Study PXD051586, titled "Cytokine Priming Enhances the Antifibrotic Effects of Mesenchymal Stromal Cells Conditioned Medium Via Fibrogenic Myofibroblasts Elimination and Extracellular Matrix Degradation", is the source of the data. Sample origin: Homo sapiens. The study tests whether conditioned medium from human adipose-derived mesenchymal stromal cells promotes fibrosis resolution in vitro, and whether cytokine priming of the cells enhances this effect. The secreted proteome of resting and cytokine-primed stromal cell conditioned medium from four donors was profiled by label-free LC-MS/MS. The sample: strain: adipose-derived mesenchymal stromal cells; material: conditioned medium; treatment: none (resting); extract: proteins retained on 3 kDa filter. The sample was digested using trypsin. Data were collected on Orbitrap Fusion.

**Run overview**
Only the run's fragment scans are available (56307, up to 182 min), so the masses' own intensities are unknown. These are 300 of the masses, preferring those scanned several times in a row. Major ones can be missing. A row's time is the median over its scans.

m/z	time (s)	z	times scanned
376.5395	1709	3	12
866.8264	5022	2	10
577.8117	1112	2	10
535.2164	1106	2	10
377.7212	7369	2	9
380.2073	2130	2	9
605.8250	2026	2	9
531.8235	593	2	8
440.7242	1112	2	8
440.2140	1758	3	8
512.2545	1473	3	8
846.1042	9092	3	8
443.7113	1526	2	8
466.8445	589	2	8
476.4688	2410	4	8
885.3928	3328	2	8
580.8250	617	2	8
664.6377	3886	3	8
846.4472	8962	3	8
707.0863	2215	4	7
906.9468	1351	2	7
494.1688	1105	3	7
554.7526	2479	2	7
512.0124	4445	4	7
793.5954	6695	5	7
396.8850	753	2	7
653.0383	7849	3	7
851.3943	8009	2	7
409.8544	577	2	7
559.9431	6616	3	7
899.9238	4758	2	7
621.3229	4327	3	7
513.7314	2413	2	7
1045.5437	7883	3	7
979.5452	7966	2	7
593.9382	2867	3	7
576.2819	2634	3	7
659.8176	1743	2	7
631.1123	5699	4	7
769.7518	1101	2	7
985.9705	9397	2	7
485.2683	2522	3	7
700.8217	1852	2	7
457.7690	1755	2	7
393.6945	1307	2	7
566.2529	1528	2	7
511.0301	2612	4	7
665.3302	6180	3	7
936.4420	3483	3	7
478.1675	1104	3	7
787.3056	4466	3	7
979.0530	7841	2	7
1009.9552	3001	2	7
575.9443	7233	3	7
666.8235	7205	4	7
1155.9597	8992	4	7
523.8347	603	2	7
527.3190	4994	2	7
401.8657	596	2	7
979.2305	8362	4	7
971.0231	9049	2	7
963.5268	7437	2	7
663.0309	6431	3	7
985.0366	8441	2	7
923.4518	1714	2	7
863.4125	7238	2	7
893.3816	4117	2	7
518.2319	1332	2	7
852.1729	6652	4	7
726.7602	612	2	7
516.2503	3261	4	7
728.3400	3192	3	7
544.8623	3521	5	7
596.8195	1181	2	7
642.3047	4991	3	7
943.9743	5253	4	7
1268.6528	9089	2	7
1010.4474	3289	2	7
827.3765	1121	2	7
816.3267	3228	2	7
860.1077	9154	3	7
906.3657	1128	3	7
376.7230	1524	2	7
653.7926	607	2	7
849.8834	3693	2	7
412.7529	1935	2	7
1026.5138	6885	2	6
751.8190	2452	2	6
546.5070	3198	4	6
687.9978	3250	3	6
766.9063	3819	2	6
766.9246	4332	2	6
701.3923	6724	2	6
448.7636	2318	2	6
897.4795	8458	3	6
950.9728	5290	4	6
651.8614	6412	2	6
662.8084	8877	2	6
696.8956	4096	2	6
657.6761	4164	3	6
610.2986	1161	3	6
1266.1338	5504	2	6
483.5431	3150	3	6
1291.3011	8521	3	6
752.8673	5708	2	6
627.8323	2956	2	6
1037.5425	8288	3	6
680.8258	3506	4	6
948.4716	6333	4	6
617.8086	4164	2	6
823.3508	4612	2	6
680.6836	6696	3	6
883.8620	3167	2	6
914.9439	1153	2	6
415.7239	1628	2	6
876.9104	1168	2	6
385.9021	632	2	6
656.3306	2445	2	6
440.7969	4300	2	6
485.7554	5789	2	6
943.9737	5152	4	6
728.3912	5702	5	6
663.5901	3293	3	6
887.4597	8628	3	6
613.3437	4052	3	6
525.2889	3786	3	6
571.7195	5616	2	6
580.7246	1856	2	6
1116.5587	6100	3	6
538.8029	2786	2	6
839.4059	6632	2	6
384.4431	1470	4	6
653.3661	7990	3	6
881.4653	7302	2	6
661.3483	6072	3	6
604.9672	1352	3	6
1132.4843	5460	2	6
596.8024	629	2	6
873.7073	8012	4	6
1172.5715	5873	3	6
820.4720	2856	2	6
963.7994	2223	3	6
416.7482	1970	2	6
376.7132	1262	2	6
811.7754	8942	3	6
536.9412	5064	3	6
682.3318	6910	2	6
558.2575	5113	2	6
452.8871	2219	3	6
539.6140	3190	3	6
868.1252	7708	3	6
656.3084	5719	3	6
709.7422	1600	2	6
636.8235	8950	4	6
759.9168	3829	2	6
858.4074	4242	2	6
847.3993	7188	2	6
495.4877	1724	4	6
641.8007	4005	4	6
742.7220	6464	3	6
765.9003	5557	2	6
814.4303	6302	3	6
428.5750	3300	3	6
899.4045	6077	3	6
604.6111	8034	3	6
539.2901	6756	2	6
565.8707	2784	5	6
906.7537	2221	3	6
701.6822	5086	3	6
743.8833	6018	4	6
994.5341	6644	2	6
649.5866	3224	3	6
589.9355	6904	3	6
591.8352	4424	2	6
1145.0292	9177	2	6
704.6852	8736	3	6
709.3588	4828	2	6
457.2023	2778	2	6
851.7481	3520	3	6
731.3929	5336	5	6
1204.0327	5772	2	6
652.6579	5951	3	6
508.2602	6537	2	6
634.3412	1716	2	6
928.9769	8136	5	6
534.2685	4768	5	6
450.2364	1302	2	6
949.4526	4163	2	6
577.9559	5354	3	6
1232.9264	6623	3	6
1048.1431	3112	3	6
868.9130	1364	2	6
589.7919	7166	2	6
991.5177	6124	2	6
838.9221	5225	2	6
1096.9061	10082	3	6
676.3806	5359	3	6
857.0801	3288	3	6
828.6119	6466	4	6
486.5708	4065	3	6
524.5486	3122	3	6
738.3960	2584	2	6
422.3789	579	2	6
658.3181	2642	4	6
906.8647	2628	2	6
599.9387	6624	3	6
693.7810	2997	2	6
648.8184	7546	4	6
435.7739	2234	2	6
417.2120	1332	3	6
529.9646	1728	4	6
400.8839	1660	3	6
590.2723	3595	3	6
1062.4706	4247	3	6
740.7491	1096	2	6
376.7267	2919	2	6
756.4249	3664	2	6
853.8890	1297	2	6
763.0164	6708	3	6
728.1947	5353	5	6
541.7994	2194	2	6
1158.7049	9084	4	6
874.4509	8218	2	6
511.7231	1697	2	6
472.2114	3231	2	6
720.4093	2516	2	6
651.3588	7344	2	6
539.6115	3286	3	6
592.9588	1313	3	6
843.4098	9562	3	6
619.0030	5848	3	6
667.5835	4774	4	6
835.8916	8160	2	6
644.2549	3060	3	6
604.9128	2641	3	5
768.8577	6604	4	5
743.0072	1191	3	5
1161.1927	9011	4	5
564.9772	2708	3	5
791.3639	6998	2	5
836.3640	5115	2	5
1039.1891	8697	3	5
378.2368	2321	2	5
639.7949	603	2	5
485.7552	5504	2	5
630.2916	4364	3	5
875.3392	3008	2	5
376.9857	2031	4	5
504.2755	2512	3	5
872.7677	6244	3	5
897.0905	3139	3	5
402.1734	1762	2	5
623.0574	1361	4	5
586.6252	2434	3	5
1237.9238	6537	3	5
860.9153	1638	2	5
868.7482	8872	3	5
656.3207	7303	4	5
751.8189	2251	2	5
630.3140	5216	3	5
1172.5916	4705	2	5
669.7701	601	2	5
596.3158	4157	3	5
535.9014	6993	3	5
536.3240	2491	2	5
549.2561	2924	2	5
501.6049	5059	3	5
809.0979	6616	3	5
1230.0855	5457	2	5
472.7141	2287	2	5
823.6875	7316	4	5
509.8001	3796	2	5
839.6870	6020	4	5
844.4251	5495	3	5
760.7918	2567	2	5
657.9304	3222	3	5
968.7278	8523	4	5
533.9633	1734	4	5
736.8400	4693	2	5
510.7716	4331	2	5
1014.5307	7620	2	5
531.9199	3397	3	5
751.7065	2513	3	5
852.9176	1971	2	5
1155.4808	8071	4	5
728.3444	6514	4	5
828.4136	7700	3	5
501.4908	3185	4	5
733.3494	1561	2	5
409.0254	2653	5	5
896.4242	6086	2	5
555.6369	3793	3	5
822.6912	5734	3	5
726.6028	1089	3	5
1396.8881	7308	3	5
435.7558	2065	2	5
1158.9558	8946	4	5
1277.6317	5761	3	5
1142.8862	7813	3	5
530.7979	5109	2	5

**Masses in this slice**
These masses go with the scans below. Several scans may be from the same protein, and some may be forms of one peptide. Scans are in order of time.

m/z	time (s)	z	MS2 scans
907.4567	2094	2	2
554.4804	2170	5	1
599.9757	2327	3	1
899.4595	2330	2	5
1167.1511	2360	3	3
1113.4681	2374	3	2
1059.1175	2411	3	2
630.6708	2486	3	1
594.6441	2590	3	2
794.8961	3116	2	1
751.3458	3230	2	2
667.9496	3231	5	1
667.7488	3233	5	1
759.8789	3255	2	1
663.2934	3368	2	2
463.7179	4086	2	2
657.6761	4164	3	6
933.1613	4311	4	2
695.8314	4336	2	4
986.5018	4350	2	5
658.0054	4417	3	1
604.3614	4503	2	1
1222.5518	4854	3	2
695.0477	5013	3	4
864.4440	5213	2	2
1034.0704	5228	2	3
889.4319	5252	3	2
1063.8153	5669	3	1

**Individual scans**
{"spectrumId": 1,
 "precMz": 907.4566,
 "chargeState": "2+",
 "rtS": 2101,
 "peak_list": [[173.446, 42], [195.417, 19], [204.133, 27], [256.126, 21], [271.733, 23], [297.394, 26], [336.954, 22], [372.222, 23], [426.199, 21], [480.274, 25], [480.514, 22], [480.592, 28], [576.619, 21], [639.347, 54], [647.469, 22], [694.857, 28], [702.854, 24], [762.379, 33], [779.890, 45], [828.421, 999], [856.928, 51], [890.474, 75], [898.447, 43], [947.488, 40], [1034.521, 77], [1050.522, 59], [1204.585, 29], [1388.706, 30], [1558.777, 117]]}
Proposed peptides:
  TGPP(ox)GPSGISGPPGPP(ox)GPAGK - 65%
  something else - 35%
Interpreted peaks: 204.133 -> y2, 372.222 -> y4, 639.347 -> y7, 890.474 -> y10, 947.488 -> y11, 1034.521 -> y12, 1388.706 -> y16, 694.857 -> y16²⁺, 1558.777 -> y18, 779.890 -> y18²⁺, 828.421 -> y19²⁺, 856.928 -> y20²⁺, 256.126 -> b3, 426.199 -> b5, 762.379 -> b9-H2O, 898.447 -> precursor-H2O²⁺

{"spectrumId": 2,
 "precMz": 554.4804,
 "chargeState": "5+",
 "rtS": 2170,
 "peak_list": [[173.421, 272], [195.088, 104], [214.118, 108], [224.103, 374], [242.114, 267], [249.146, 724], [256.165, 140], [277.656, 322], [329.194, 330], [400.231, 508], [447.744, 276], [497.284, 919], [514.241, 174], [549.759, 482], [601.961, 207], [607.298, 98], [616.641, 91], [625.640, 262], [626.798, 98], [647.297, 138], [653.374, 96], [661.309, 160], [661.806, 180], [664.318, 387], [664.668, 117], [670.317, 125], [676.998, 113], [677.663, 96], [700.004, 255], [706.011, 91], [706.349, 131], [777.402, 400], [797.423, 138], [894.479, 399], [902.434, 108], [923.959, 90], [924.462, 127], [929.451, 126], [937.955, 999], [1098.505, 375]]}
Proposed peptides:
  GHNGLQGLPGIAGHHGDQGAPGSVGPAGPR - 90%
Interpreted peaks: 329.194 -> y3, 400.231 -> y4, 497.284 -> y5, 249.146 -> y5²⁺, 277.656 -> y6²⁺, 653.374 -> y7, 797.423 -> y9, 894.479 -> y10, 447.744 -> y10²⁺, 664.668 -> y22³⁺, 195.088 -> b2, 607.298 -> b6, 664.318 -> b7, 777.402 -> b8, 902.434 -> b19²⁺, 601.961 -> b19³⁺, 937.955 -> b20²⁺, 625.640 -> b20³⁺, 676.998 -> b22³⁺, 706.011 -> b23³⁺, 647.297 -> b7-NH3, 929.451 -> b20-NH3²⁺, 224.103 -> int(PGS-H2O), 242.114 -> int(PGS), 706.349 -> b23³⁺ 13C

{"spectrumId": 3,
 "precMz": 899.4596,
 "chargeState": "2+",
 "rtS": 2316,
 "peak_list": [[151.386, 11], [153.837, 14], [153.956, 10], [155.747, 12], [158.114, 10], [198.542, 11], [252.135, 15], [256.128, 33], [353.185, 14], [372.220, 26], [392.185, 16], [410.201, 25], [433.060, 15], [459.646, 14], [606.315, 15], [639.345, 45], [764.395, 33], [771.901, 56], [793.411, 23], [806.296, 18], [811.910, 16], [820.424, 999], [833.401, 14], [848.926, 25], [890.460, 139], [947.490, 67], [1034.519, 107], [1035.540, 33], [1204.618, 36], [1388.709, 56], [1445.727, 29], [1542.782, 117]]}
Proposed peptides:
  TGPPGPSGISGPPGPP(ox)GPAGK - 65%
  something else - 35%
Interpreted peaks: 372.220 -> y4, 639.345 -> y7, 793.411 -> y9, 890.460 -> y10, 947.490 -> y11, 1034.519 -> y12, 1204.618 -> y14, 1388.709 -> y16, 1445.727 -> y17, 1542.782 -> y18, 771.901 -> y18²⁺, 820.424 -> y19²⁺, 848.926 -> y20²⁺, 256.128 -> b3, 353.185 -> b4, 410.201 -> b5, 764.395 -> b9, 811.910 -> y19-NH3²⁺, 392.185 -> b5-H2O, 833.401 -> b10-H2O, 252.135 -> int(GPP)

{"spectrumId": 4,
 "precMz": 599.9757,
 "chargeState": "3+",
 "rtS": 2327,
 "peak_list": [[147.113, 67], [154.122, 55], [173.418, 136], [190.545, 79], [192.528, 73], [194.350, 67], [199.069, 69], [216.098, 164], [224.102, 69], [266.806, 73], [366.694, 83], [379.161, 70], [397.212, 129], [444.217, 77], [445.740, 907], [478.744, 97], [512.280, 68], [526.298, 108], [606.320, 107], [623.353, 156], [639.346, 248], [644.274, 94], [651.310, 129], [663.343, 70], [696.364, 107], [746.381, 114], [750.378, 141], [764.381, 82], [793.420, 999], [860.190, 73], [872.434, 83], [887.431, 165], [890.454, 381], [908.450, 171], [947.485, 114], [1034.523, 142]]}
Proposed peptides:
  TGPPGPSGISGPP(ox)GPPGPAGK - 15%
  TGPPGPSGISGPPGP(ox)PGPAGK - 10%
  TGPPGPSGISGPPGPP(ox)GPAGK - 10%
  something else - 65%
Same sequence; the site is what is uncertain.
Interpreted peaks for the leading candidate: 147.113 -> y1, 526.298 -> y6, 623.353 -> y7, 793.420 -> y9, 397.212 -> y9²⁺, 445.740 -> y10²⁺, 947.485 -> y11, 1034.523 -> y12, 651.310 -> b8, 908.450 -> b11, 606.320 -> y7-NH3, 663.343 -> y8-NH3, 746.381 -> b9-H2O

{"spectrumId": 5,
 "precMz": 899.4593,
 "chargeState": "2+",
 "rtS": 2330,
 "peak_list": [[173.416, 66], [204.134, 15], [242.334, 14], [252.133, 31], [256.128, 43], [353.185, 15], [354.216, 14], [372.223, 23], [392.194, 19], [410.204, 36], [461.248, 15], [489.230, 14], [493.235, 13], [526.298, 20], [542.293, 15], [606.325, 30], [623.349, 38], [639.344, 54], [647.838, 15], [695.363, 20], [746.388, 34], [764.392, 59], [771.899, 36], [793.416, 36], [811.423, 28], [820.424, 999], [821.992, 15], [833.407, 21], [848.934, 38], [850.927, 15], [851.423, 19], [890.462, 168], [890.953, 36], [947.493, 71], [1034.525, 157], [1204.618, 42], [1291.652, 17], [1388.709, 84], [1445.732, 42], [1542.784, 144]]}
Proposed peptides:
  TGPPGPSGISGPP(ox)GPPGPAGK - 35%
  TGPPGPSGISGPPGPP(ox)GPAGK - 35%
  something else - 30%
Same sequence; the site is what is uncertain.
Interpreted peaks for the leading candidate: 204.134 -> y2, 372.223 -> y4, 526.298 -> y6, 623.349 -> y7, 793.416 -> y9, 890.462 -> y10, 947.493 -> y11, 1034.525 -> y12, 1204.618 -> y14, 1291.652 -> y15, 1388.709 -> y16, 1445.732 -> y17, 1542.784 -> y18, 771.899 -> y18²⁺, 820.424 -> y19²⁺, 848.934 -> y20²⁺, 256.128 -> b3, 353.185 -> b4, 410.204 -> b5, 764.392 -> b9, 851.423 -> b10, 606.325 -> y7-NH3, 811.423 -> y19-H2O²⁺, 392.194 -> b5-H2O, 746.388 -> b9-H2O, 833.407 -> b10-H2O, 890.953 -> precursor-NH3²⁺, 252.133 -> int(GPP)

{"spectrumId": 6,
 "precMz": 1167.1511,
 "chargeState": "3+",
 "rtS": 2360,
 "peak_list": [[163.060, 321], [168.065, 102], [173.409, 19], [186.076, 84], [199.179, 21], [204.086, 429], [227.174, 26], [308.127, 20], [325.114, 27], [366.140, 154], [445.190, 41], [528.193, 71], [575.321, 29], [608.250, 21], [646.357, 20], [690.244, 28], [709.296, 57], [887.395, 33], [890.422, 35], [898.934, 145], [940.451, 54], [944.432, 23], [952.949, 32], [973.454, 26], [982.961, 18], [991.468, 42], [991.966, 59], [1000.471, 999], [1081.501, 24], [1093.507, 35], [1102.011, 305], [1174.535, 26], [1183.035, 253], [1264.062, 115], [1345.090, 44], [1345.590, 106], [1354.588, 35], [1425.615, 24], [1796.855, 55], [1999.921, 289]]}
Proposed peptides:
  LLANYASQN(HexNAc2Hex8)ITYHC(cm)K - 90%
Interpreted peaks: 308.127 -> y2, 445.190 -> y3, 608.250 -> y4, 709.296 -> y5, 227.174 -> b2, 575.321 -> b5, 646.357 -> b6, 199.179 -> a2, 168.065 -> ox HexNAc-2H2O, 186.076 -> ox HexNAc-H2O, 204.086 -> ox HexNAc, 366.140 -> ox HexHexNAc, 528.193 -> ox Hex2HexNAc, 898.934 -> Y0²⁺, 1000.471 -> Y1²⁺, 1102.011 -> Y2²⁺, 1183.035 -> Y3²⁺, 1264.062 -> Y4²⁺, 1345.090 -> Y5²⁺, 1796.855 -> Y0, 1999.921 -> Y1, 1345.590 -> Y5²⁺ 13C

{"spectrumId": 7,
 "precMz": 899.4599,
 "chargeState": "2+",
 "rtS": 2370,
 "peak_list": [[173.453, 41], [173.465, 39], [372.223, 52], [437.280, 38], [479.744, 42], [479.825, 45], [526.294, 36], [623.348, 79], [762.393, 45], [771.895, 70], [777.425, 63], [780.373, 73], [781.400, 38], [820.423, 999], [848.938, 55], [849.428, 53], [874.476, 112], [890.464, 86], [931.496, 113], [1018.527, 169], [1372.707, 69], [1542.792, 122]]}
Proposed peptides:
  TGPP(ox)GPSGISGPPGPPGPAGK - 70%
  something else - 30%
Interpreted peaks: 372.223 -> y4, 526.294 -> y6, 623.348 -> y7, 777.425 -> y9, 874.476 -> y10, 931.496 -> y11, 1018.527 -> y12, 1372.707 -> y16, 1542.792 -> y18, 771.895 -> y18²⁺, 820.423 -> y19²⁺, 848.938 -> y20²⁺

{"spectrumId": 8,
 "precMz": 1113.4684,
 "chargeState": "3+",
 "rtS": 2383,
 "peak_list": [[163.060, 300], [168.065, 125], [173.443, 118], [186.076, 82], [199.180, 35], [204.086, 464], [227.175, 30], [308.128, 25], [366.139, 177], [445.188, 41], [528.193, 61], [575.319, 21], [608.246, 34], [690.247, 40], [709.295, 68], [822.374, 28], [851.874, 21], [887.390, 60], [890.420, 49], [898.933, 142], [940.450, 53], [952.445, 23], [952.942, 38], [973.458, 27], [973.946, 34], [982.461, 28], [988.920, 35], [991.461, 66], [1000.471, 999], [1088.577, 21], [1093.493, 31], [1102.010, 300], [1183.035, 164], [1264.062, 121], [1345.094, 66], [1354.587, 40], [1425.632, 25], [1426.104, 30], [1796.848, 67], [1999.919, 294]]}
Proposed peptides:
  LLANYASQN(HexNAc2Hex7)ITYHC(cm)K at M+1 - 90%
Interpreted peaks: 308.128 -> y2, 445.188 -> y3, 608.246 -> y4, 709.295 -> y5, 822.374 -> y6, 227.175 -> b2, 575.319 -> b5, 1088.577 -> b10, 199.180 -> a2, 168.065 -> ox HexNAc-2H2O, 186.076 -> ox HexNAc-H2O, 204.086 -> ox HexNAc, 366.139 -> ox HexHexNAc, 528.193 -> ox Hex2HexNAc, 898.933 -> Y0²⁺, 1000.471 -> Y1²⁺, 1102.010 -> Y2²⁺, 1183.035 -> Y3²⁺, 1264.062 -> Y4²⁺, 1345.094 -> Y5²⁺, 1796.848 -> Y0, 1999.919 -> Y1

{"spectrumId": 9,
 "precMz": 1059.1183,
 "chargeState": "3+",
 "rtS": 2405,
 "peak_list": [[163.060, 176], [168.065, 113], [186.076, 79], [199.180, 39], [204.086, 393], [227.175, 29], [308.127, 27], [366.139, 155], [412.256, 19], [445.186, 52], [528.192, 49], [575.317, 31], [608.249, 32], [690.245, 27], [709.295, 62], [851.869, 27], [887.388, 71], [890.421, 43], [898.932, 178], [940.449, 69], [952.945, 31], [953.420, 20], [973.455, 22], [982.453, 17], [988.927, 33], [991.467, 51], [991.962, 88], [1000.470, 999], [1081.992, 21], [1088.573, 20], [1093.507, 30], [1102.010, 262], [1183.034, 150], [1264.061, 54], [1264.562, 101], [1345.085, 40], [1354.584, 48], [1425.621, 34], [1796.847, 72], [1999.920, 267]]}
Proposed peptides:
  LLANYASQN(HexNAc2Hex6)ITYHC(cm)K - 90%
Interpreted peaks: 308.127 -> y2, 445.186 -> y3, 608.249 -> y4, 709.295 -> y5, 227.175 -> b2, 412.256 -> b4, 575.317 -> b5, 1088.573 -> b10, 199.180 -> a2, 168.065 -> ox HexNAc-2H2O, 186.076 -> ox HexNAc-H2O, 204.086 -> ox HexNAc, 366.139 -> ox HexHexNAc, 528.192 -> ox Hex2HexNAc, 898.932 -> Y0²⁺, 1000.470 -> Y1²⁺, 1102.010 -> Y2²⁺, 1183.034 -> Y3²⁺, 1264.061 -> Y4²⁺, 1345.085 -> Y5²⁺, 1796.847 -> Y0, 1264.562 -> Y4²⁺ 13C

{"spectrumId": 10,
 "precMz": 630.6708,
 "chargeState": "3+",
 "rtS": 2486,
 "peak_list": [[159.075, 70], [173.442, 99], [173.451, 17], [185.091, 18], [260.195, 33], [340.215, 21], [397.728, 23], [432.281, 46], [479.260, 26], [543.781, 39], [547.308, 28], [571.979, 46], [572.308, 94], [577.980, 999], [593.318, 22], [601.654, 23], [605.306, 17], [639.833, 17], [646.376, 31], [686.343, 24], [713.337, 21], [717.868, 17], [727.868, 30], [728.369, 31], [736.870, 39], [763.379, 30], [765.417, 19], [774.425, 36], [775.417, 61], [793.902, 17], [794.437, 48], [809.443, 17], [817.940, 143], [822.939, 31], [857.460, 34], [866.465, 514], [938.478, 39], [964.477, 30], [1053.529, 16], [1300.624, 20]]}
Proposed peptides:
  SAPSLRPKDYEVDATLK - 99%
Interpreted peaks: 260.195 -> y2, 432.281 -> y4, 547.308 -> y5, 646.376 -> y6, 775.417 -> y7, 938.478 -> y8, 639.833 -> y11²⁺, 774.425 -> y13²⁺, 817.940 -> y14²⁺, 866.465 -> y15²⁺, 577.980 -> y15³⁺, 601.654 -> y16³⁺, 159.075 -> b2, 765.417 -> y13-H2O²⁺, 857.460 -> y15-H2O²⁺

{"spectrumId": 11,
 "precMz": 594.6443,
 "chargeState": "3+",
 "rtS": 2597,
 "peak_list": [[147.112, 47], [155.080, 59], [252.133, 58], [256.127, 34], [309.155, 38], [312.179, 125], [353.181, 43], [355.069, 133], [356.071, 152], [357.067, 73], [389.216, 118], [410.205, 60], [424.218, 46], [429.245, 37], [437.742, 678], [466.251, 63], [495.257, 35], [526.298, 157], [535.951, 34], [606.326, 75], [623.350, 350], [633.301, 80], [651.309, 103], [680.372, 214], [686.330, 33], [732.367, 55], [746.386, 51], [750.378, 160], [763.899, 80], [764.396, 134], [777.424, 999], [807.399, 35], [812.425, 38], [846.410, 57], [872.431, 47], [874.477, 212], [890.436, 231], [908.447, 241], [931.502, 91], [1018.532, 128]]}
Proposed peptides:
  TGPPGPSGISGPPGPPGPAGK - 99%
Interpreted peaks: 147.112 -> y1, 429.245 -> y5, 526.298 -> y6, 623.350 -> y7, 312.179 -> y7²⁺, 680.372 -> y8, 777.424 -> y9, 389.216 -> y9²⁺, 874.477 -> y10, 437.742 -> y10²⁺, 931.502 -> y11, 466.251 -> y11²⁺, 1018.532 -> y12, 763.899 -> y18²⁺, 812.425 -> y19²⁺, 256.127 -> b3, 353.181 -> b4, 410.205 -> b5, 651.309 -> b8, 764.396 -> b9, 908.447 -> b11, 606.326 -> y7-NH3, 633.301 -> b8-H2O, 746.386 -> b9-H2O, 890.436 -> b11-H2O, 155.080 -> int(GP), 252.133 -> int(GPP), 309.155 -> int(GPPG)

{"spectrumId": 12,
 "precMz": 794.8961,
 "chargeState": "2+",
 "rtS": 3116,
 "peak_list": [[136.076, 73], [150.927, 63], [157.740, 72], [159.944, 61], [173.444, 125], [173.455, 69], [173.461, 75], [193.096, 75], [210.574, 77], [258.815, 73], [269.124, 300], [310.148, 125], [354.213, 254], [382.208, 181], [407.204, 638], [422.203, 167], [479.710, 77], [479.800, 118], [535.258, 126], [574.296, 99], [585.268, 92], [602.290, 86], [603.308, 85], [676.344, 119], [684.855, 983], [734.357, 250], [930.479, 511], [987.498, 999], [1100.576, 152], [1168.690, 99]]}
Proposed peptides:
  GYPGNIGPVGAAGAPGPH - 90%
Interpreted peaks: 310.148 -> y3, 407.204 -> y4, 535.258 -> y6, 734.357 -> y9, 930.479 -> y11, 987.498 -> y12, 1100.576 -> y13, 684.855 -> y16²⁺, 602.290 -> b6, 676.344 -> y16-NH3²⁺, 585.268 -> b6-NH3, 193.096 -> a2, 574.296 -> a6, 269.124 -> int(PGN), 382.208 -> int(PGNI), 136.076 -> immonium Y

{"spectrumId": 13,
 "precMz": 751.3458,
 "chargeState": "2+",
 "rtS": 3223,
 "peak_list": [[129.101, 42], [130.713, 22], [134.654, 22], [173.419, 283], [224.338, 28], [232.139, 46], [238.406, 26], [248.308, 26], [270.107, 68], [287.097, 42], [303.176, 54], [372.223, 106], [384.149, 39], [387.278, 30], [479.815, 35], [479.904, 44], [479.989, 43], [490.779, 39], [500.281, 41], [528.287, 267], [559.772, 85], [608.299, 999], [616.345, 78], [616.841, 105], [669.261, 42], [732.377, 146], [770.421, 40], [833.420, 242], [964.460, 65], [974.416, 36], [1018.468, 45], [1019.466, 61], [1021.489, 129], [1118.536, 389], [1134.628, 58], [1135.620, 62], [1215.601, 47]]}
Proposed peptides:
  GDGGPPGMTGFPGAAGR - 99%
Interpreted peaks: 232.139 -> y2, 303.176 -> y3, 528.287 -> y6, 732.377 -> y8, 833.420 -> y9, 964.460 -> y10, 1021.489 -> y11, 1118.536 -> y12, 559.772 -> y12²⁺, 1215.601 -> y13, 608.299 -> y13²⁺, 287.097 -> b4, 384.149 -> b5, 669.261 -> b8

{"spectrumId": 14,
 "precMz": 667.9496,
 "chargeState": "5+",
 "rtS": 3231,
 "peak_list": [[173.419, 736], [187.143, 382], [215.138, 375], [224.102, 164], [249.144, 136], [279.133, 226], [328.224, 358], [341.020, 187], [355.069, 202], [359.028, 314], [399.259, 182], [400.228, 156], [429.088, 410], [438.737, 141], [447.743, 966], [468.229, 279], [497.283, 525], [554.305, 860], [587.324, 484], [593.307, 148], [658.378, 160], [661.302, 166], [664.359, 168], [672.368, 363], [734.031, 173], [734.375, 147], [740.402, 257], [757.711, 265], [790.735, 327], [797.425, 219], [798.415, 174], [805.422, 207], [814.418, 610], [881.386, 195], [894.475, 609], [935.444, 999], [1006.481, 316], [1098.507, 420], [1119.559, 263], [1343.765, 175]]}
Proposed peptides:
  GLPGLKGHN(deam)GLQGLPGIAGHHGDQGAPGSVGPAGPR at M+1 - 85%
  something else - 15%
Interpreted peaks: 400.228 -> y4, 497.283 -> y5, 249.144 -> y5²⁺, 554.305 -> y6, 740.402 -> y8, 797.425 -> y9, 894.475 -> y10, 447.743 -> y10²⁺, 587.324 -> b12²⁺, 672.368 -> b14²⁺, 790.735 -> b25³⁺, 814.418 -> b26³⁺, 438.737 -> y10-H2O²⁺

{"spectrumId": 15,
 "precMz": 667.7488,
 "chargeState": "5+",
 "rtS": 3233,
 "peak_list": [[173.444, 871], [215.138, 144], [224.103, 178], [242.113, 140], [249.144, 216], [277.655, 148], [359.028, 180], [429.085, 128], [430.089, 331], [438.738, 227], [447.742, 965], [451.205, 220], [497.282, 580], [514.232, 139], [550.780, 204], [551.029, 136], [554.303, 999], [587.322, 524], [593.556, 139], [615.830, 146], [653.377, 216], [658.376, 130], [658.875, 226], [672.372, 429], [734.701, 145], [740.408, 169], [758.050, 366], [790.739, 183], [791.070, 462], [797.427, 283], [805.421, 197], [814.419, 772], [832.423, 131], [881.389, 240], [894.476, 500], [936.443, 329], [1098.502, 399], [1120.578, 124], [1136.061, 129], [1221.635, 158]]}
Against scan 2, the neutral mass is about 566.34 Da heavier. The peaks in common include scan 2's y5, y5²⁺, y6²⁺, y7, y9, y10 and y10²⁺. Shifted by that mass, divided by the ion's charge: scan 2's b19³⁺ to 790.739 (b25³⁺ here), b20³⁺ to 814.419 (b26³⁺ here).
Proposed peptides:
  GLPGLKGHN(deam)GLQGLPGIAGHHGDQGAPGSVGPAGPR - 75%
  something else - 25%
Interpreted peaks: 497.282 -> y5, 249.144 -> y5²⁺, 554.303 -> y6, 277.655 -> y6²⁺, 653.377 -> y7, 740.408 -> y8, 797.427 -> y9, 894.476 -> y10, 447.742 -> y10²⁺, 587.322 -> b12²⁺, 615.830 -> b13²⁺, 672.372 -> b14²⁺, 790.739 -> b25³⁺, 814.419 -> b26³⁺, 438.738 -> y10-H2O²⁺, 224.103 -> int(PGS-H2O), 242.113 -> int(PGS), 791.070 -> b25³⁺ 13C

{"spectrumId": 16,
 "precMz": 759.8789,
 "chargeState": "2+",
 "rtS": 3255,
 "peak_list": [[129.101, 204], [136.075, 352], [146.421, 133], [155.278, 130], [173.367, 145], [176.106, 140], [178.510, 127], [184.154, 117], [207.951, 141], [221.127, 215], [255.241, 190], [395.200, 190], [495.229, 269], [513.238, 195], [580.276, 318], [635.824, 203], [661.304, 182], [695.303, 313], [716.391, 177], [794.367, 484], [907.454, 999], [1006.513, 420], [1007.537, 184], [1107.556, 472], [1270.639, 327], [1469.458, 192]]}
Proposed peptides:
  FTYTVLVDGC(cm)SKK - 99%
Interpreted peaks: 580.276 -> y5, 695.303 -> y6, 794.367 -> y7, 907.454 -> y8, 1006.513 -> y9, 1107.556 -> y10, 1270.639 -> y11, 635.824 -> y11²⁺, 513.238 -> b4, 129.101 -> y1-H2O, 495.229 -> b4-H2O, 221.127 -> a2, 136.075 -> immonium Y

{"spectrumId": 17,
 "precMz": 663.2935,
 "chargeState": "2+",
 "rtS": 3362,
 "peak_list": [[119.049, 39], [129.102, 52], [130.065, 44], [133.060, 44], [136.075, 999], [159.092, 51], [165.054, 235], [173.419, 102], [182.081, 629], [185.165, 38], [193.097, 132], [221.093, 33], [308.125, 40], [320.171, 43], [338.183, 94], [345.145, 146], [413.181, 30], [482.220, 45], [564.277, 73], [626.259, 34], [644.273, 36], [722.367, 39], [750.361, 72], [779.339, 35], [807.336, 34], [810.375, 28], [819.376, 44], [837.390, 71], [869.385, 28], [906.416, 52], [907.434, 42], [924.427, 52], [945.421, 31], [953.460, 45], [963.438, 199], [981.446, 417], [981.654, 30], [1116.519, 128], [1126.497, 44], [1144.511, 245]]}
Proposed peptides:
  LSHPEWSSGYY - 99%
Interpreted peaks: 182.081 -> y1, 345.145 -> y2, 338.183 -> b3, 564.277 -> b5, 750.361 -> b6, 837.390 -> b7, 924.427 -> b8, 981.446 -> b9, 1144.511 -> b10, 320.171 -> b3-H2O, 819.376 -> b7-H2O, 906.416 -> b8-H2O, 963.438 -> b9-H2O, 482.220 -> b9-H2O²⁺, 1126.497 -> b10-H2O, 722.367 -> a6, 1116.519 -> a10, 193.097 -> int(GY-CO), 221.093 -> int(GY), 308.125 -> int(SGY), 413.181 -> int(PEW), 644.273 -> int(PEWSSG), 136.075 -> immonium Y, 159.092 -> immonium W

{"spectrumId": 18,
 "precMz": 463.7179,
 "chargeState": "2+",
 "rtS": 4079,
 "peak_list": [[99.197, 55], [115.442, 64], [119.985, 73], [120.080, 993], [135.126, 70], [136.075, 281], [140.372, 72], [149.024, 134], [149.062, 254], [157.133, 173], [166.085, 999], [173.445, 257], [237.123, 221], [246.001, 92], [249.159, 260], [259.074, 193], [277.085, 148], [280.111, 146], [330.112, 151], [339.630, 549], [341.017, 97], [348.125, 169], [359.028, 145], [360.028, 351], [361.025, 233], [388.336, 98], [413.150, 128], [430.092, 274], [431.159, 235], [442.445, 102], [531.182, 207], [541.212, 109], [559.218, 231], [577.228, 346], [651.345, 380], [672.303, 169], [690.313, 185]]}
Proposed peptides:
  EM(ox)ATQLAF - 99%
Interpreted peaks: 166.085 -> y1, 237.123 -> y2, 277.085 -> b2, 348.125 -> b3, 577.228 -> b5, 690.313 -> b6, 259.074 -> b2-H2O, 330.112 -> b3-H2O, 431.159 -> b4-H2O, 559.218 -> b5-H2O, 672.303 -> b6-H2O, 120.080 -> immonium F

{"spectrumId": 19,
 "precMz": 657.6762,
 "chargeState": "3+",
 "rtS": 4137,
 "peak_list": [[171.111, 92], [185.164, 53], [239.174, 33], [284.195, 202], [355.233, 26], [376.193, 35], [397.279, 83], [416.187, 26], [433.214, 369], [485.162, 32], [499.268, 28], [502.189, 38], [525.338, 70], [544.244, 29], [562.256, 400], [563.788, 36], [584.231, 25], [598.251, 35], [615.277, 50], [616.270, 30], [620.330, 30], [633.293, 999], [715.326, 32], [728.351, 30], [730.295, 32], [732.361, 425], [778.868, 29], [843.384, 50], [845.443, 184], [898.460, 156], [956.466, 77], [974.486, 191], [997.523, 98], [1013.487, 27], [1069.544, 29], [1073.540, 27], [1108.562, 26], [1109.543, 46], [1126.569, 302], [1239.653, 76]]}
Proposed peptides:
  AVILQGSNDVELVAEGNSR - 99%
Interpreted peaks: 376.193 -> y3, 433.214 -> y4, 562.256 -> y5, 633.293 -> y6, 732.361 -> y7, 845.443 -> y8, 974.486 -> y9, 171.111 -> b2, 284.195 -> b3, 397.279 -> b4, 525.338 -> b5, 898.460 -> b9, 997.523 -> b10, 1126.569 -> b11, 1239.653 -> b12, 416.187 -> y4-NH3, 544.244 -> y5-H2O, 615.277 -> y6-H2O, 616.270 -> y6-NH3, 778.868 -> y15-H2O²⁺, 1108.562 -> b11-H2O, 1109.543 -> b11-NH3, 355.233 -> int(ILQ)

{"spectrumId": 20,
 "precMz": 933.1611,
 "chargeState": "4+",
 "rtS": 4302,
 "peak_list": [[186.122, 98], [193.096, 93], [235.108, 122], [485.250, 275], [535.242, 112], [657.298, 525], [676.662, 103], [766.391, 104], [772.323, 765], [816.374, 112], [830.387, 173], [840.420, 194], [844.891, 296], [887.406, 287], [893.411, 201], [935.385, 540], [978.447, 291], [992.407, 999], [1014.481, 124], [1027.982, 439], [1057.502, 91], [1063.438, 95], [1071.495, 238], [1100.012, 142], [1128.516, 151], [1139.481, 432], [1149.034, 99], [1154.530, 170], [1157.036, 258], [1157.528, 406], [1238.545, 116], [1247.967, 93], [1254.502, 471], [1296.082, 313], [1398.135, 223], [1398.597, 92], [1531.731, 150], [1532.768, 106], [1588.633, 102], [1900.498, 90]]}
Proposed peptides:
  GPQGHQGPAGPP(ox)GP(ox)P(ox)GPPGPP(ox)GVSGGGYDFGYDGDFYR - 30%
  GPQGHQGPAGP(ox)PGPP(ox)GPP(ox)GPP(ox)GVSGGGYDFGYDGDFYR - 30%
  something else - 40%
Same sequence; the site is what is uncertain.
Interpreted peaks for the leading candidate: 485.250 -> y3, 657.298 -> y5, 772.323 -> y6, 935.385 -> y7, 992.407 -> y8, 1139.481 -> y9, 1254.502 -> y10, 1588.633 -> y14, 830.387 -> b9, 887.406 -> b10, 1154.530 -> b13, 816.374 -> b18²⁺, 844.891 -> b19²⁺, 893.411 -> b20²⁺, 978.447 -> b22²⁺, 1027.982 -> b23²⁺, 1071.495 -> b24²⁺, 1100.012 -> b25²⁺, 1128.516 -> b26²⁺, 1157.036 -> b27²⁺, 1238.545 -> b28²⁺, 1296.082 -> b29²⁺, 1398.135 -> b31²⁺, 1157.528 -> b27²⁺ 13C

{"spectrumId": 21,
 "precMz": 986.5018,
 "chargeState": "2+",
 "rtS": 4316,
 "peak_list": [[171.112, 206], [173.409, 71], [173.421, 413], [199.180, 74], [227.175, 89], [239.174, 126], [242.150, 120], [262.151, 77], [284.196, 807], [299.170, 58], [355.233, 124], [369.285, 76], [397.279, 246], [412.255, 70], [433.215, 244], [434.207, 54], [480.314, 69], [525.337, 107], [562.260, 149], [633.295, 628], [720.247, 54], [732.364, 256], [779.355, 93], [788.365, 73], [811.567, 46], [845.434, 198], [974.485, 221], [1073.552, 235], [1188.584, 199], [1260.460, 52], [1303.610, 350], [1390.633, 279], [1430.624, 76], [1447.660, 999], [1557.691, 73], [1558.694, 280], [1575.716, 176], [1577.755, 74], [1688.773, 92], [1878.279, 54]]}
Compared with scan 19, this peptide measures about 0.98 Da heavier. Recurring here: that scan's b4, b5, y4, y5, y6, y7, y8 and y9.
Proposed peptides:
  AVILQGSN(deam)DVELVAEGNSR - 99%
Interpreted peaks: 262.151 -> y2, 433.215 -> y4, 562.260 -> y5, 633.295 -> y6, 732.364 -> y7, 845.434 -> y8, 974.485 -> y9, 1073.552 -> y10, 1188.584 -> y11, 1303.610 -> y12, 1390.633 -> y13, 1447.660 -> y14, 1575.716 -> y15, 788.365 -> y15²⁺, 171.112 -> b2, 284.196 -> b3, 397.279 -> b4, 525.337 -> b5, 1430.624 -> y14-NH3, 1557.691 -> y15-H2O, 1558.694 -> y15-NH3, 779.355 -> y15-H2O²⁺, 369.285 -> a4, 199.180 -> int(IL-CO), 227.175 -> int(IL), 242.150 -> int(LQ), 299.170 -> int(LQG), 355.233 -> int(ILQ), 412.255 -> int(ILQG)

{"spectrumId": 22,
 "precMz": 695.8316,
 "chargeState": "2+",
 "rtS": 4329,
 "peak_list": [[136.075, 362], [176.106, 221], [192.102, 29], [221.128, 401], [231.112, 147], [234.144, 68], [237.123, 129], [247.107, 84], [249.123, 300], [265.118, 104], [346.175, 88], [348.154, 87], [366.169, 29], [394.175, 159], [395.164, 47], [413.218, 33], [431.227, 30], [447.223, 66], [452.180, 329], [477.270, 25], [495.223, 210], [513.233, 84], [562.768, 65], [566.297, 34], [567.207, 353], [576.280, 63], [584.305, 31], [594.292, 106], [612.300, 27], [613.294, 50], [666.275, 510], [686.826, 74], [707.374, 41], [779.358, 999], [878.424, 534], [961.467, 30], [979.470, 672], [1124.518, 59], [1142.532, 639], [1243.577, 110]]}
Against scan 16, this peptide measures about 128.09 Da lighter. Recurring here: that scan's b4. Moved by the same mass: that scan's y5 to 452.180 (y4 here), y6 to 567.207 (y5 here), y7 to 666.275 (y6 here), y8 to 779.358 (y7 here), y9 to 878.424 (y8 here).
Proposed peptides:
  FTYTVLVDGC(cm)SK - 99%
Interpreted peaks: 234.144 -> y2, 452.180 -> y4, 567.207 -> y5, 666.275 -> y6, 779.358 -> y7, 878.424 -> y8, 979.470 -> y9, 1142.532 -> y10, 1243.577 -> y11, 249.123 -> b2, 513.233 -> b4, 612.300 -> b5, 961.467 -> y9-H2O, 1124.518 -> y10-H2O, 562.768 -> y10-H2O²⁺, 613.294 -> y11-H2O²⁺, 231.112 -> b2-H2O, 394.175 -> b3-H2O, 495.223 -> b4-H2O, 594.292 -> b5-H2O, 707.374 -> b6-H2O, 221.128 -> a2, 584.305 -> a5, 686.826 -> precursor-H2O²⁺, 237.123 -> int(TY-CO), 247.107 -> int(TY-H2O), 265.118 -> int(TY), 477.270 -> int(YTVL), 136.075 -> immonium Y

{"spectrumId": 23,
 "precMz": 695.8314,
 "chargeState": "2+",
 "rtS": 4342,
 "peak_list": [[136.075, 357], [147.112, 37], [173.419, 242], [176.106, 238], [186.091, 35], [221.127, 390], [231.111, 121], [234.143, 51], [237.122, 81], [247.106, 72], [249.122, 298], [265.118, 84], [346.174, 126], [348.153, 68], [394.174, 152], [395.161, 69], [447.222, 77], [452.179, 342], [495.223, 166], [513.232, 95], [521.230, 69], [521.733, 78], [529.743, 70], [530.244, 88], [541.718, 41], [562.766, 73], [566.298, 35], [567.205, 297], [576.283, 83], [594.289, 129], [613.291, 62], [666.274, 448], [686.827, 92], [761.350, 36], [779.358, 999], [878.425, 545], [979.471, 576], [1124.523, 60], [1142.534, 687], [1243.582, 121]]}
The same precursor as scan 22 and at about the same time. Shared peaks include that scan's y4, y5, y6, y7, y8, y9, y10 and y11.
Proposed peptides:
  FTYTVLVDGC(cm)SK - 99%
Interpreted peaks: 147.112 -> y1, 234.143 -> y2, 395.161 -> y3, 452.179 -> y4, 567.205 -> y5, 666.274 -> y6, 779.358 -> y7, 878.425 -> y8, 979.471 -> y9, 1142.534 -> y10, 1243.582 -> y11, 249.122 -> b2, 513.232 -> b4, 761.350 -> y7-H2O, 1124.523 -> y10-H2O, 562.766 -> y10-H2O²⁺, 613.291 -> y11-H2O²⁺, 231.111 -> b2-H2O, 394.174 -> b3-H2O, 495.223 -> b4-H2O, 594.289 -> b5-H2O, 221.127 -> a2, 686.827 -> precursor-H2O²⁺, 237.122 -> int(TY-CO), 247.106 -> int(TY-H2O), 265.118 -> int(TY), 136.075 -> immonium Y

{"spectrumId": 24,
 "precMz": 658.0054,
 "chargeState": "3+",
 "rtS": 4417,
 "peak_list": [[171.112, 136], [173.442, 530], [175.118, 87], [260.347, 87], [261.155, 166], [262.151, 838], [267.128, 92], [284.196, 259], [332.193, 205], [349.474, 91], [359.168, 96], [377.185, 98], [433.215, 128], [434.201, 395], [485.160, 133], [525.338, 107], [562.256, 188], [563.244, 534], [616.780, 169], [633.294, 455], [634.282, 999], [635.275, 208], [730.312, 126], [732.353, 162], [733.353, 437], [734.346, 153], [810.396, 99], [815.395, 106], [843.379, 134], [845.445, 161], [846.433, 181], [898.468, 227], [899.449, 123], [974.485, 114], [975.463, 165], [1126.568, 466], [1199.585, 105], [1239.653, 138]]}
Same neutral mass as scan 21, in a different charge state, but 2 min later. A modification may sit on another residue here, which would move the fragments between the two sites. Recurring here: scan 21's b2, b3, b5 and y2.
Proposed peptides:
  AVILQGSNDVELVAEGN(deam)SR - 98%
Interpreted peaks: 175.118 -> y1, 262.151 -> y2, 377.185 -> y3, 434.201 -> y4, 563.244 -> y5, 634.282 -> y6, 733.353 -> y7, 846.433 -> y8, 975.463 -> y9, 171.112 -> b2, 284.196 -> b3, 525.338 -> b5, 898.468 -> b9, 1126.568 -> b11, 1239.653 -> b12, 359.168 -> y3-H2O

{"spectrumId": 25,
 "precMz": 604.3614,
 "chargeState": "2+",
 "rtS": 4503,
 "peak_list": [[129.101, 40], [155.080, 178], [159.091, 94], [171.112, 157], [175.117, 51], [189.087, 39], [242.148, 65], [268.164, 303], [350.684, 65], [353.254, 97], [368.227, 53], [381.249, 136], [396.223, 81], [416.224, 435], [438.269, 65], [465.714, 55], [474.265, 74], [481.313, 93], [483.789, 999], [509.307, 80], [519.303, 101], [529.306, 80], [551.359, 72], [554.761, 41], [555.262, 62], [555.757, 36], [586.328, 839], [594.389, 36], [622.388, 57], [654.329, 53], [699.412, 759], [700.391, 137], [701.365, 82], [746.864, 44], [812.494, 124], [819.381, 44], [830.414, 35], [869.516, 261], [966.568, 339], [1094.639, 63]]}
Proposed peptides:
  LGAPGILGLPGSR - 99%
Interpreted peaks: 175.117 -> y1, 416.224 -> y4, 529.306 -> y5, 586.328 -> y6, 699.412 -> y7, 812.494 -> y8, 869.516 -> y9, 966.568 -> y10, 483.789 -> y10²⁺, 519.303 -> y11²⁺, 171.112 -> b2, 242.148 -> b3, 396.223 -> b5, 509.307 -> b6, 622.388 -> b7, 368.227 -> a5, 481.313 -> a6, 155.080 -> int(PG), 268.164 -> int(PGI), 381.249 -> int(PGIL), 438.269 -> int(PGILG)

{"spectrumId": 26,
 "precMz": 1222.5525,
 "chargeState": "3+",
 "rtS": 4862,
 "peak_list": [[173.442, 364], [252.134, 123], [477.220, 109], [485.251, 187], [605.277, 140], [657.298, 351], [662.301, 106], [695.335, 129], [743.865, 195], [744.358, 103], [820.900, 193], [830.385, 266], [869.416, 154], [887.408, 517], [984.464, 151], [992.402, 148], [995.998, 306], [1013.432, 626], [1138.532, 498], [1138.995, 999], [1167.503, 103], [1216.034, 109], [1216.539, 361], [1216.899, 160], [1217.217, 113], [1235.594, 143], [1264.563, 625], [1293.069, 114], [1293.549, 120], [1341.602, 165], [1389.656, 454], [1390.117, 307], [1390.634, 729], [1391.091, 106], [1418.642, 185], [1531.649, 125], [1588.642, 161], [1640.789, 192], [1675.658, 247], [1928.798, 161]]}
Proposed peptides:
  GPQGHQGPAGPPGPPGPPGPPGVSGGGYDFGYDGDFYR - 99%
Interpreted peaks: 485.251 -> y3, 657.298 -> y5, 992.402 -> y8, 1588.642 -> y14, 1675.658 -> y15, 1928.798 -> y18, 1013.432 -> y19²⁺, 1138.995 -> y22²⁺, 1167.503 -> y23²⁺, 1216.034 -> y24²⁺, 1264.563 -> y25²⁺, 1293.069 -> y26²⁺, 1341.602 -> y27²⁺, 1390.117 -> y28²⁺, 1418.642 -> y29²⁺, 477.220 -> b5, 605.277 -> b6, 662.301 -> b7, 830.385 -> b9, 887.408 -> b10, 984.464 -> b11, 1138.532 -> b13, 1235.594 -> b14, 1389.656 -> b16, 695.335 -> b16²⁺, 743.865 -> b17²⁺, 1640.789 -> b19, 820.900 -> b19²⁺, 869.416 -> b20²⁺, 995.998 -> b23²⁺, 1216.539 -> precursor-H2O³⁺, 252.134 -> int(GPP)

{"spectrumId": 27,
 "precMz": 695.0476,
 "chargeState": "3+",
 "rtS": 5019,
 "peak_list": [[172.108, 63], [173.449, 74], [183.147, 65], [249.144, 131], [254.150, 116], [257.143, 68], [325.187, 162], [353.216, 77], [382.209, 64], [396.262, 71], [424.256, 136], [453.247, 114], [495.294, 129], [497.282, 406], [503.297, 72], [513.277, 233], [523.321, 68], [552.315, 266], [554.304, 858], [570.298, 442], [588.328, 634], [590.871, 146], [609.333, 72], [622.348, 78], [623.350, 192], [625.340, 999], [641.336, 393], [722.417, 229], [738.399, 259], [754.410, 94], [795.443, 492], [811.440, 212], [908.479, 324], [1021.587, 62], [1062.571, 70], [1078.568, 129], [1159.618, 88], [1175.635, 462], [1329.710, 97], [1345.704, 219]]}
Proposed peptides:
  GLPGVAGAVGEP(ox)GPLGIAGPPGAR - 40%
  GLPGVAGAVGEPGPLGIAGPP(ox)GAR - 30%
  something else - 30%
Same sequence; the site is what is uncertain.
Interpreted peaks for the leading candidate: 497.282 -> y5, 249.144 -> y5²⁺, 554.304 -> y6, 625.340 -> y7, 795.443 -> y9, 503.297 -> y11²⁺, 1175.635 -> y13, 588.328 -> y13²⁺, 325.187 -> b4, 424.256 -> b5, 495.294 -> b6, 552.315 -> b7, 623.350 -> b8, 722.417 -> b9, 908.479 -> b11, 1078.568 -> b13, 1345.704 -> b16, 396.262 -> a5, 254.150 -> int(PGV), 382.209 -> int(PGVAG), 453.247 -> int(PGVAGA)

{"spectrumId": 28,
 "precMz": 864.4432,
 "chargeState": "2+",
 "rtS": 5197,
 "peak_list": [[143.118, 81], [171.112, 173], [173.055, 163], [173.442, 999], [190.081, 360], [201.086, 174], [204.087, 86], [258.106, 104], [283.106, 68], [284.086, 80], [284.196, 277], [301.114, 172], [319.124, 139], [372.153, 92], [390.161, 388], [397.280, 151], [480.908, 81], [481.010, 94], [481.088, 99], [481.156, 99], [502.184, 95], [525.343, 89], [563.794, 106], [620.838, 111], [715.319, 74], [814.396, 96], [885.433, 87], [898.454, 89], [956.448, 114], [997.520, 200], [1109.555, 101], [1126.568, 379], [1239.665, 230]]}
Relative to scan 19, the neutral mass is about 243.13 Da lighter. Shared peaks include that scan's b2, b3, b4, b5, b9, b10, b11 and b12. Moved by the same mass: scan 19's y4 to 190.081 (y2 here), y5 to 319.124 (y3 here), y6 to 390.161 (y4 here).
Proposed peptides:
  AVILQGSNDVELVAEGN - 99%
Interpreted peaks: 190.081 -> y2, 319.124 -> y3, 390.161 -> y4, 171.112 -> b2, 284.196 -> b3, 397.280 -> b4, 525.343 -> b5, 898.454 -> b9, 997.520 -> b10, 1126.568 -> b11, 1239.665 -> b12, 173.055 -> y2-NH3, 301.114 -> y3-H2O, 372.153 -> y4-H2O, 1109.555 -> b11-NH3, 143.118 -> a2, 201.086 -> int(AE), 258.106 -> int(AEG)

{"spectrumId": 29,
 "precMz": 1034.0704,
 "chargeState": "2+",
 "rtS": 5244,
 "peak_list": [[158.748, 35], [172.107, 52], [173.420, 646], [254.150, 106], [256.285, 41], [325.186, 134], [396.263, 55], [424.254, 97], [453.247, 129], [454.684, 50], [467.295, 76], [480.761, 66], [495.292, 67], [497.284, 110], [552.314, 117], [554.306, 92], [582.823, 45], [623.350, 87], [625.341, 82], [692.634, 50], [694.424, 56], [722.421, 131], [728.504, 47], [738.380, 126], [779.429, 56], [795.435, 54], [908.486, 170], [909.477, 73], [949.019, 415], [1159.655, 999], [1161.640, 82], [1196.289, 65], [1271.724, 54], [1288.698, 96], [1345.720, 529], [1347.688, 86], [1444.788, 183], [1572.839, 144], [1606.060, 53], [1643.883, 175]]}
Proposed peptides:
  GLPGVAGAVGEPGPLGIAGPPGAR - 99%
Interpreted peaks: 497.284 -> y5, 554.306 -> y6, 625.341 -> y7, 1159.655 -> y13, 1288.698 -> y14, 1345.720 -> y15, 1444.788 -> y16, 1572.839 -> y18, 1643.883 -> y19, 949.019 -> y22²⁺, 325.186 -> b4, 424.254 -> b5, 495.292 -> b6, 552.314 -> b7, 623.350 -> b8, 722.421 -> b9, 908.486 -> b11, 396.263 -> a5, 467.295 -> a6, 694.424 -> a9, 254.150 -> int(PGV), 453.247 -> int(PGVAGA)

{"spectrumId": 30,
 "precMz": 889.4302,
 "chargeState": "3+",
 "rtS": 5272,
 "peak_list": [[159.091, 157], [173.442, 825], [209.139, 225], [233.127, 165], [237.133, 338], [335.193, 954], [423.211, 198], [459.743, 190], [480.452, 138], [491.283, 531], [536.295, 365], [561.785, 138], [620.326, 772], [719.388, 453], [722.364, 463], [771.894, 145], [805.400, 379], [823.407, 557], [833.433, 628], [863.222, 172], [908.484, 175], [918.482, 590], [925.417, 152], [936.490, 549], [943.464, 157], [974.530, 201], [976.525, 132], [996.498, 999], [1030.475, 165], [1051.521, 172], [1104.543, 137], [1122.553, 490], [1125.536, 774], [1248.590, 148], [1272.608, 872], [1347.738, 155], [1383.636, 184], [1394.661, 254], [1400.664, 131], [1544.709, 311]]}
Proposed peptides:
  HVWLGETIN(deam)AGSQFEYNVEGVTSK - 99%
Interpreted peaks: 335.193 -> y3, 491.283 -> y5, 620.326 -> y6, 719.388 -> y7, 833.433 -> y8, 996.498 -> y9, 1125.536 -> y10, 1272.608 -> y11, 1400.664 -> y12, 1544.709 -> y14, 237.133 -> b2, 423.211 -> b3, 536.295 -> b4, 722.364 -> b6, 823.407 -> b7, 936.490 -> b8, 1051.521 -> b9, 1122.553 -> b10, 561.785 -> b10²⁺, 1394.661 -> b13, 1383.636 -> y12-NH3, 805.400 -> b7-H2O, 918.482 -> b8-H2O, 459.743 -> b8-H2O²⁺, 1104.543 -> b10-H2O, 1248.590 -> b12-H2O, 209.139 -> a2, 159.091 -> immonium W

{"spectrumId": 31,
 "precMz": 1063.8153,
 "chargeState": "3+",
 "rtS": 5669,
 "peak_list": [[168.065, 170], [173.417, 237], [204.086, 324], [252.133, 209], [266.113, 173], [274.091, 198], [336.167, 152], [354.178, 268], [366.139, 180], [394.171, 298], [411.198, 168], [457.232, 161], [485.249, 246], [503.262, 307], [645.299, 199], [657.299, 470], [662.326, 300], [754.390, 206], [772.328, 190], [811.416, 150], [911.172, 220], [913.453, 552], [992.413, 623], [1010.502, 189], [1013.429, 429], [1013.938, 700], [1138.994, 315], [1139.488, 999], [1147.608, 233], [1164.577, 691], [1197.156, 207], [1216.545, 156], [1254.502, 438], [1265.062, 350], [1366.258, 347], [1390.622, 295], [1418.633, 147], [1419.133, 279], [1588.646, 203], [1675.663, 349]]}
Compared with scan 26, the neutral mass is about 476.21 Da lighter. The peaks in common include that scan's y3, y5, y8, y14, y15, y19²⁺, y22²⁺ and y29²⁺. Moved by the same mass: that scan's b9 to 354.178 (b4 here), b10 to 411.198 (b5 here), b13 to 662.326 (b8 here), b16 to 913.453 (b11 here), b19 to 1164.577 (b14 here).
Proposed peptides:
  QGPAGPPGPPGPPGPPGVSGGGYDFGYDGDFYR - 90%
Interpreted peaks: 485.249 -> y3, 657.299 -> y5, 772.328 -> y6, 992.413 -> y8, 1139.488 -> y9, 1254.502 -> y10, 1588.646 -> y14, 1675.663 -> y15, 1013.429 -> y19²⁺, 1138.994 -> y22²⁺, 1418.633 -> y29²⁺, 354.178 -> b4, 411.198 -> b5, 662.326 -> b8, 913.453 -> b11, 1010.502 -> b12, 1164.577 -> b14, 266.113 -> b3-NH3, 336.167 -> b4-H2O, 394.171 -> b5-NH3, 645.299 -> b8-NH3, 252.133 -> int(GPP), 503.262 -> int(PPGPPG), 1013.938 -> y19²⁺ 13C, 1419.133 -> y29²⁺ 13C

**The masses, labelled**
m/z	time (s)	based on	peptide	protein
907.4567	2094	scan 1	TGPP(ox)GPSGISGPPGPP(ox)GPAGK (uncertain)	COL1A2, if the peptide is right
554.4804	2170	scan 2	GHNGLQGLPGIAGHHGDQGAPGSVGPAGPR	COL1A2
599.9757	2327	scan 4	TGPPGPSGISGPP(ox)GPPGPAGK (only a guess)	COL1A2, if the peptide is right
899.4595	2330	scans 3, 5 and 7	TGPP(ox)GPSGISGPPGPPGPAGK (uncertain)	COL1A2, if the peptide is right
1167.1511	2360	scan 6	LLANYASQN(HexNAc2Hex8)ITYHC(cm)K	COL1A2
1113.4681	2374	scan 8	LLANYASQN(HexNAc2Hex7)ITYHC(cm)K at M+1	COL1A2
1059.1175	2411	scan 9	LLANYASQN(HexNAc2Hex6)ITYHC(cm)K	COL1A2
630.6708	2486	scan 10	SAPSLRPKDYEVDATLK	COL1A2
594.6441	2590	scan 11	TGPPGPSGISGPPGPPGPAGK	COL1A2
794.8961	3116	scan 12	GYPGNIGPVGAAGAPGPH	COL1A2
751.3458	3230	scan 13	GDGGPPGMTGFPGAAGR	COL1A2
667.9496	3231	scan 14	GLPGLKGHN(deam)GLQGLPGIAGHHGDQGAPGSVGPAGPR at M+1	COL1A2
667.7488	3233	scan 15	GLPGLKGHN(deam)GLQGLPGIAGHHGDQGAPGSVGPAGPR (uncertain)	COL1A2, if the peptide is right
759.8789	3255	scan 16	FTYTVLVDGC(cm)SKK	COL1A2
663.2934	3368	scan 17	LSHPEWSSGYY	COL1A2
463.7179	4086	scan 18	EM(ox)ATQLAF	COL1A2
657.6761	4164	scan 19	AVILQGSNDVELVAEGNSR	COL1A2
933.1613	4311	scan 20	GPQGHQGPAGPP(ox)GP(ox)P(ox)GPPGPP(ox)GVSGGGYDFGYDGDFYR (only a guess)	COL1A2, if the peptide is right
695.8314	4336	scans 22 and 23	FTYTVLVDGC(cm)SK	COL1A2
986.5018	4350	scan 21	AVILQGSN(deam)DVELVAEGNSR	COL1A2
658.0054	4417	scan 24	AVILQGSNDVELVAEGN(deam)SR	COL1A2
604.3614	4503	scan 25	LGAPGILGLPGSR	COL1A2
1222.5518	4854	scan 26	GPQGHQGPAGPPGPPGPPGPPGVSGGGYDFGYDGDFYR	COL1A2
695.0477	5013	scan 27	GLPGVAGAVGEP(ox)GPLGIAGPPGAR (only a guess)	COL1A2, if the peptide is right
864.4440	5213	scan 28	AVILQGSNDVELVAEGN	COL1A2
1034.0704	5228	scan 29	GLPGVAGAVGEPGPLGIAGPPGAR	COL1A2
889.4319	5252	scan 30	HVWLGETIN(deam)AGSQFEYNVEGVTSK	COL1A2
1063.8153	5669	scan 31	QGPAGPPGPPGPPGPPGVSGGGYDFGYDGDFYR	COL1A2

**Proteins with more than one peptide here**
- Scans 2, 6, 8, 9, 10, 11, 12, 13, 14, 16, 17, 18, 19, 21, 22, 23, 24, 25, 26, 28, 29, 30 and 31: 18 peptides of Collagen alpha-2(I) chain (COL1A2, P08123). These scans cover residues 778-815, 867-879, 883-906, 949-966, 1018-1053, 1081-1118, 1124-1140, 1168-1178, 1225-1256, 1259-1273 and 1289-1320 of its 1366 residues. Scans 1, 3, 4, 5, 7, 15, 20 and 27 may belong here too.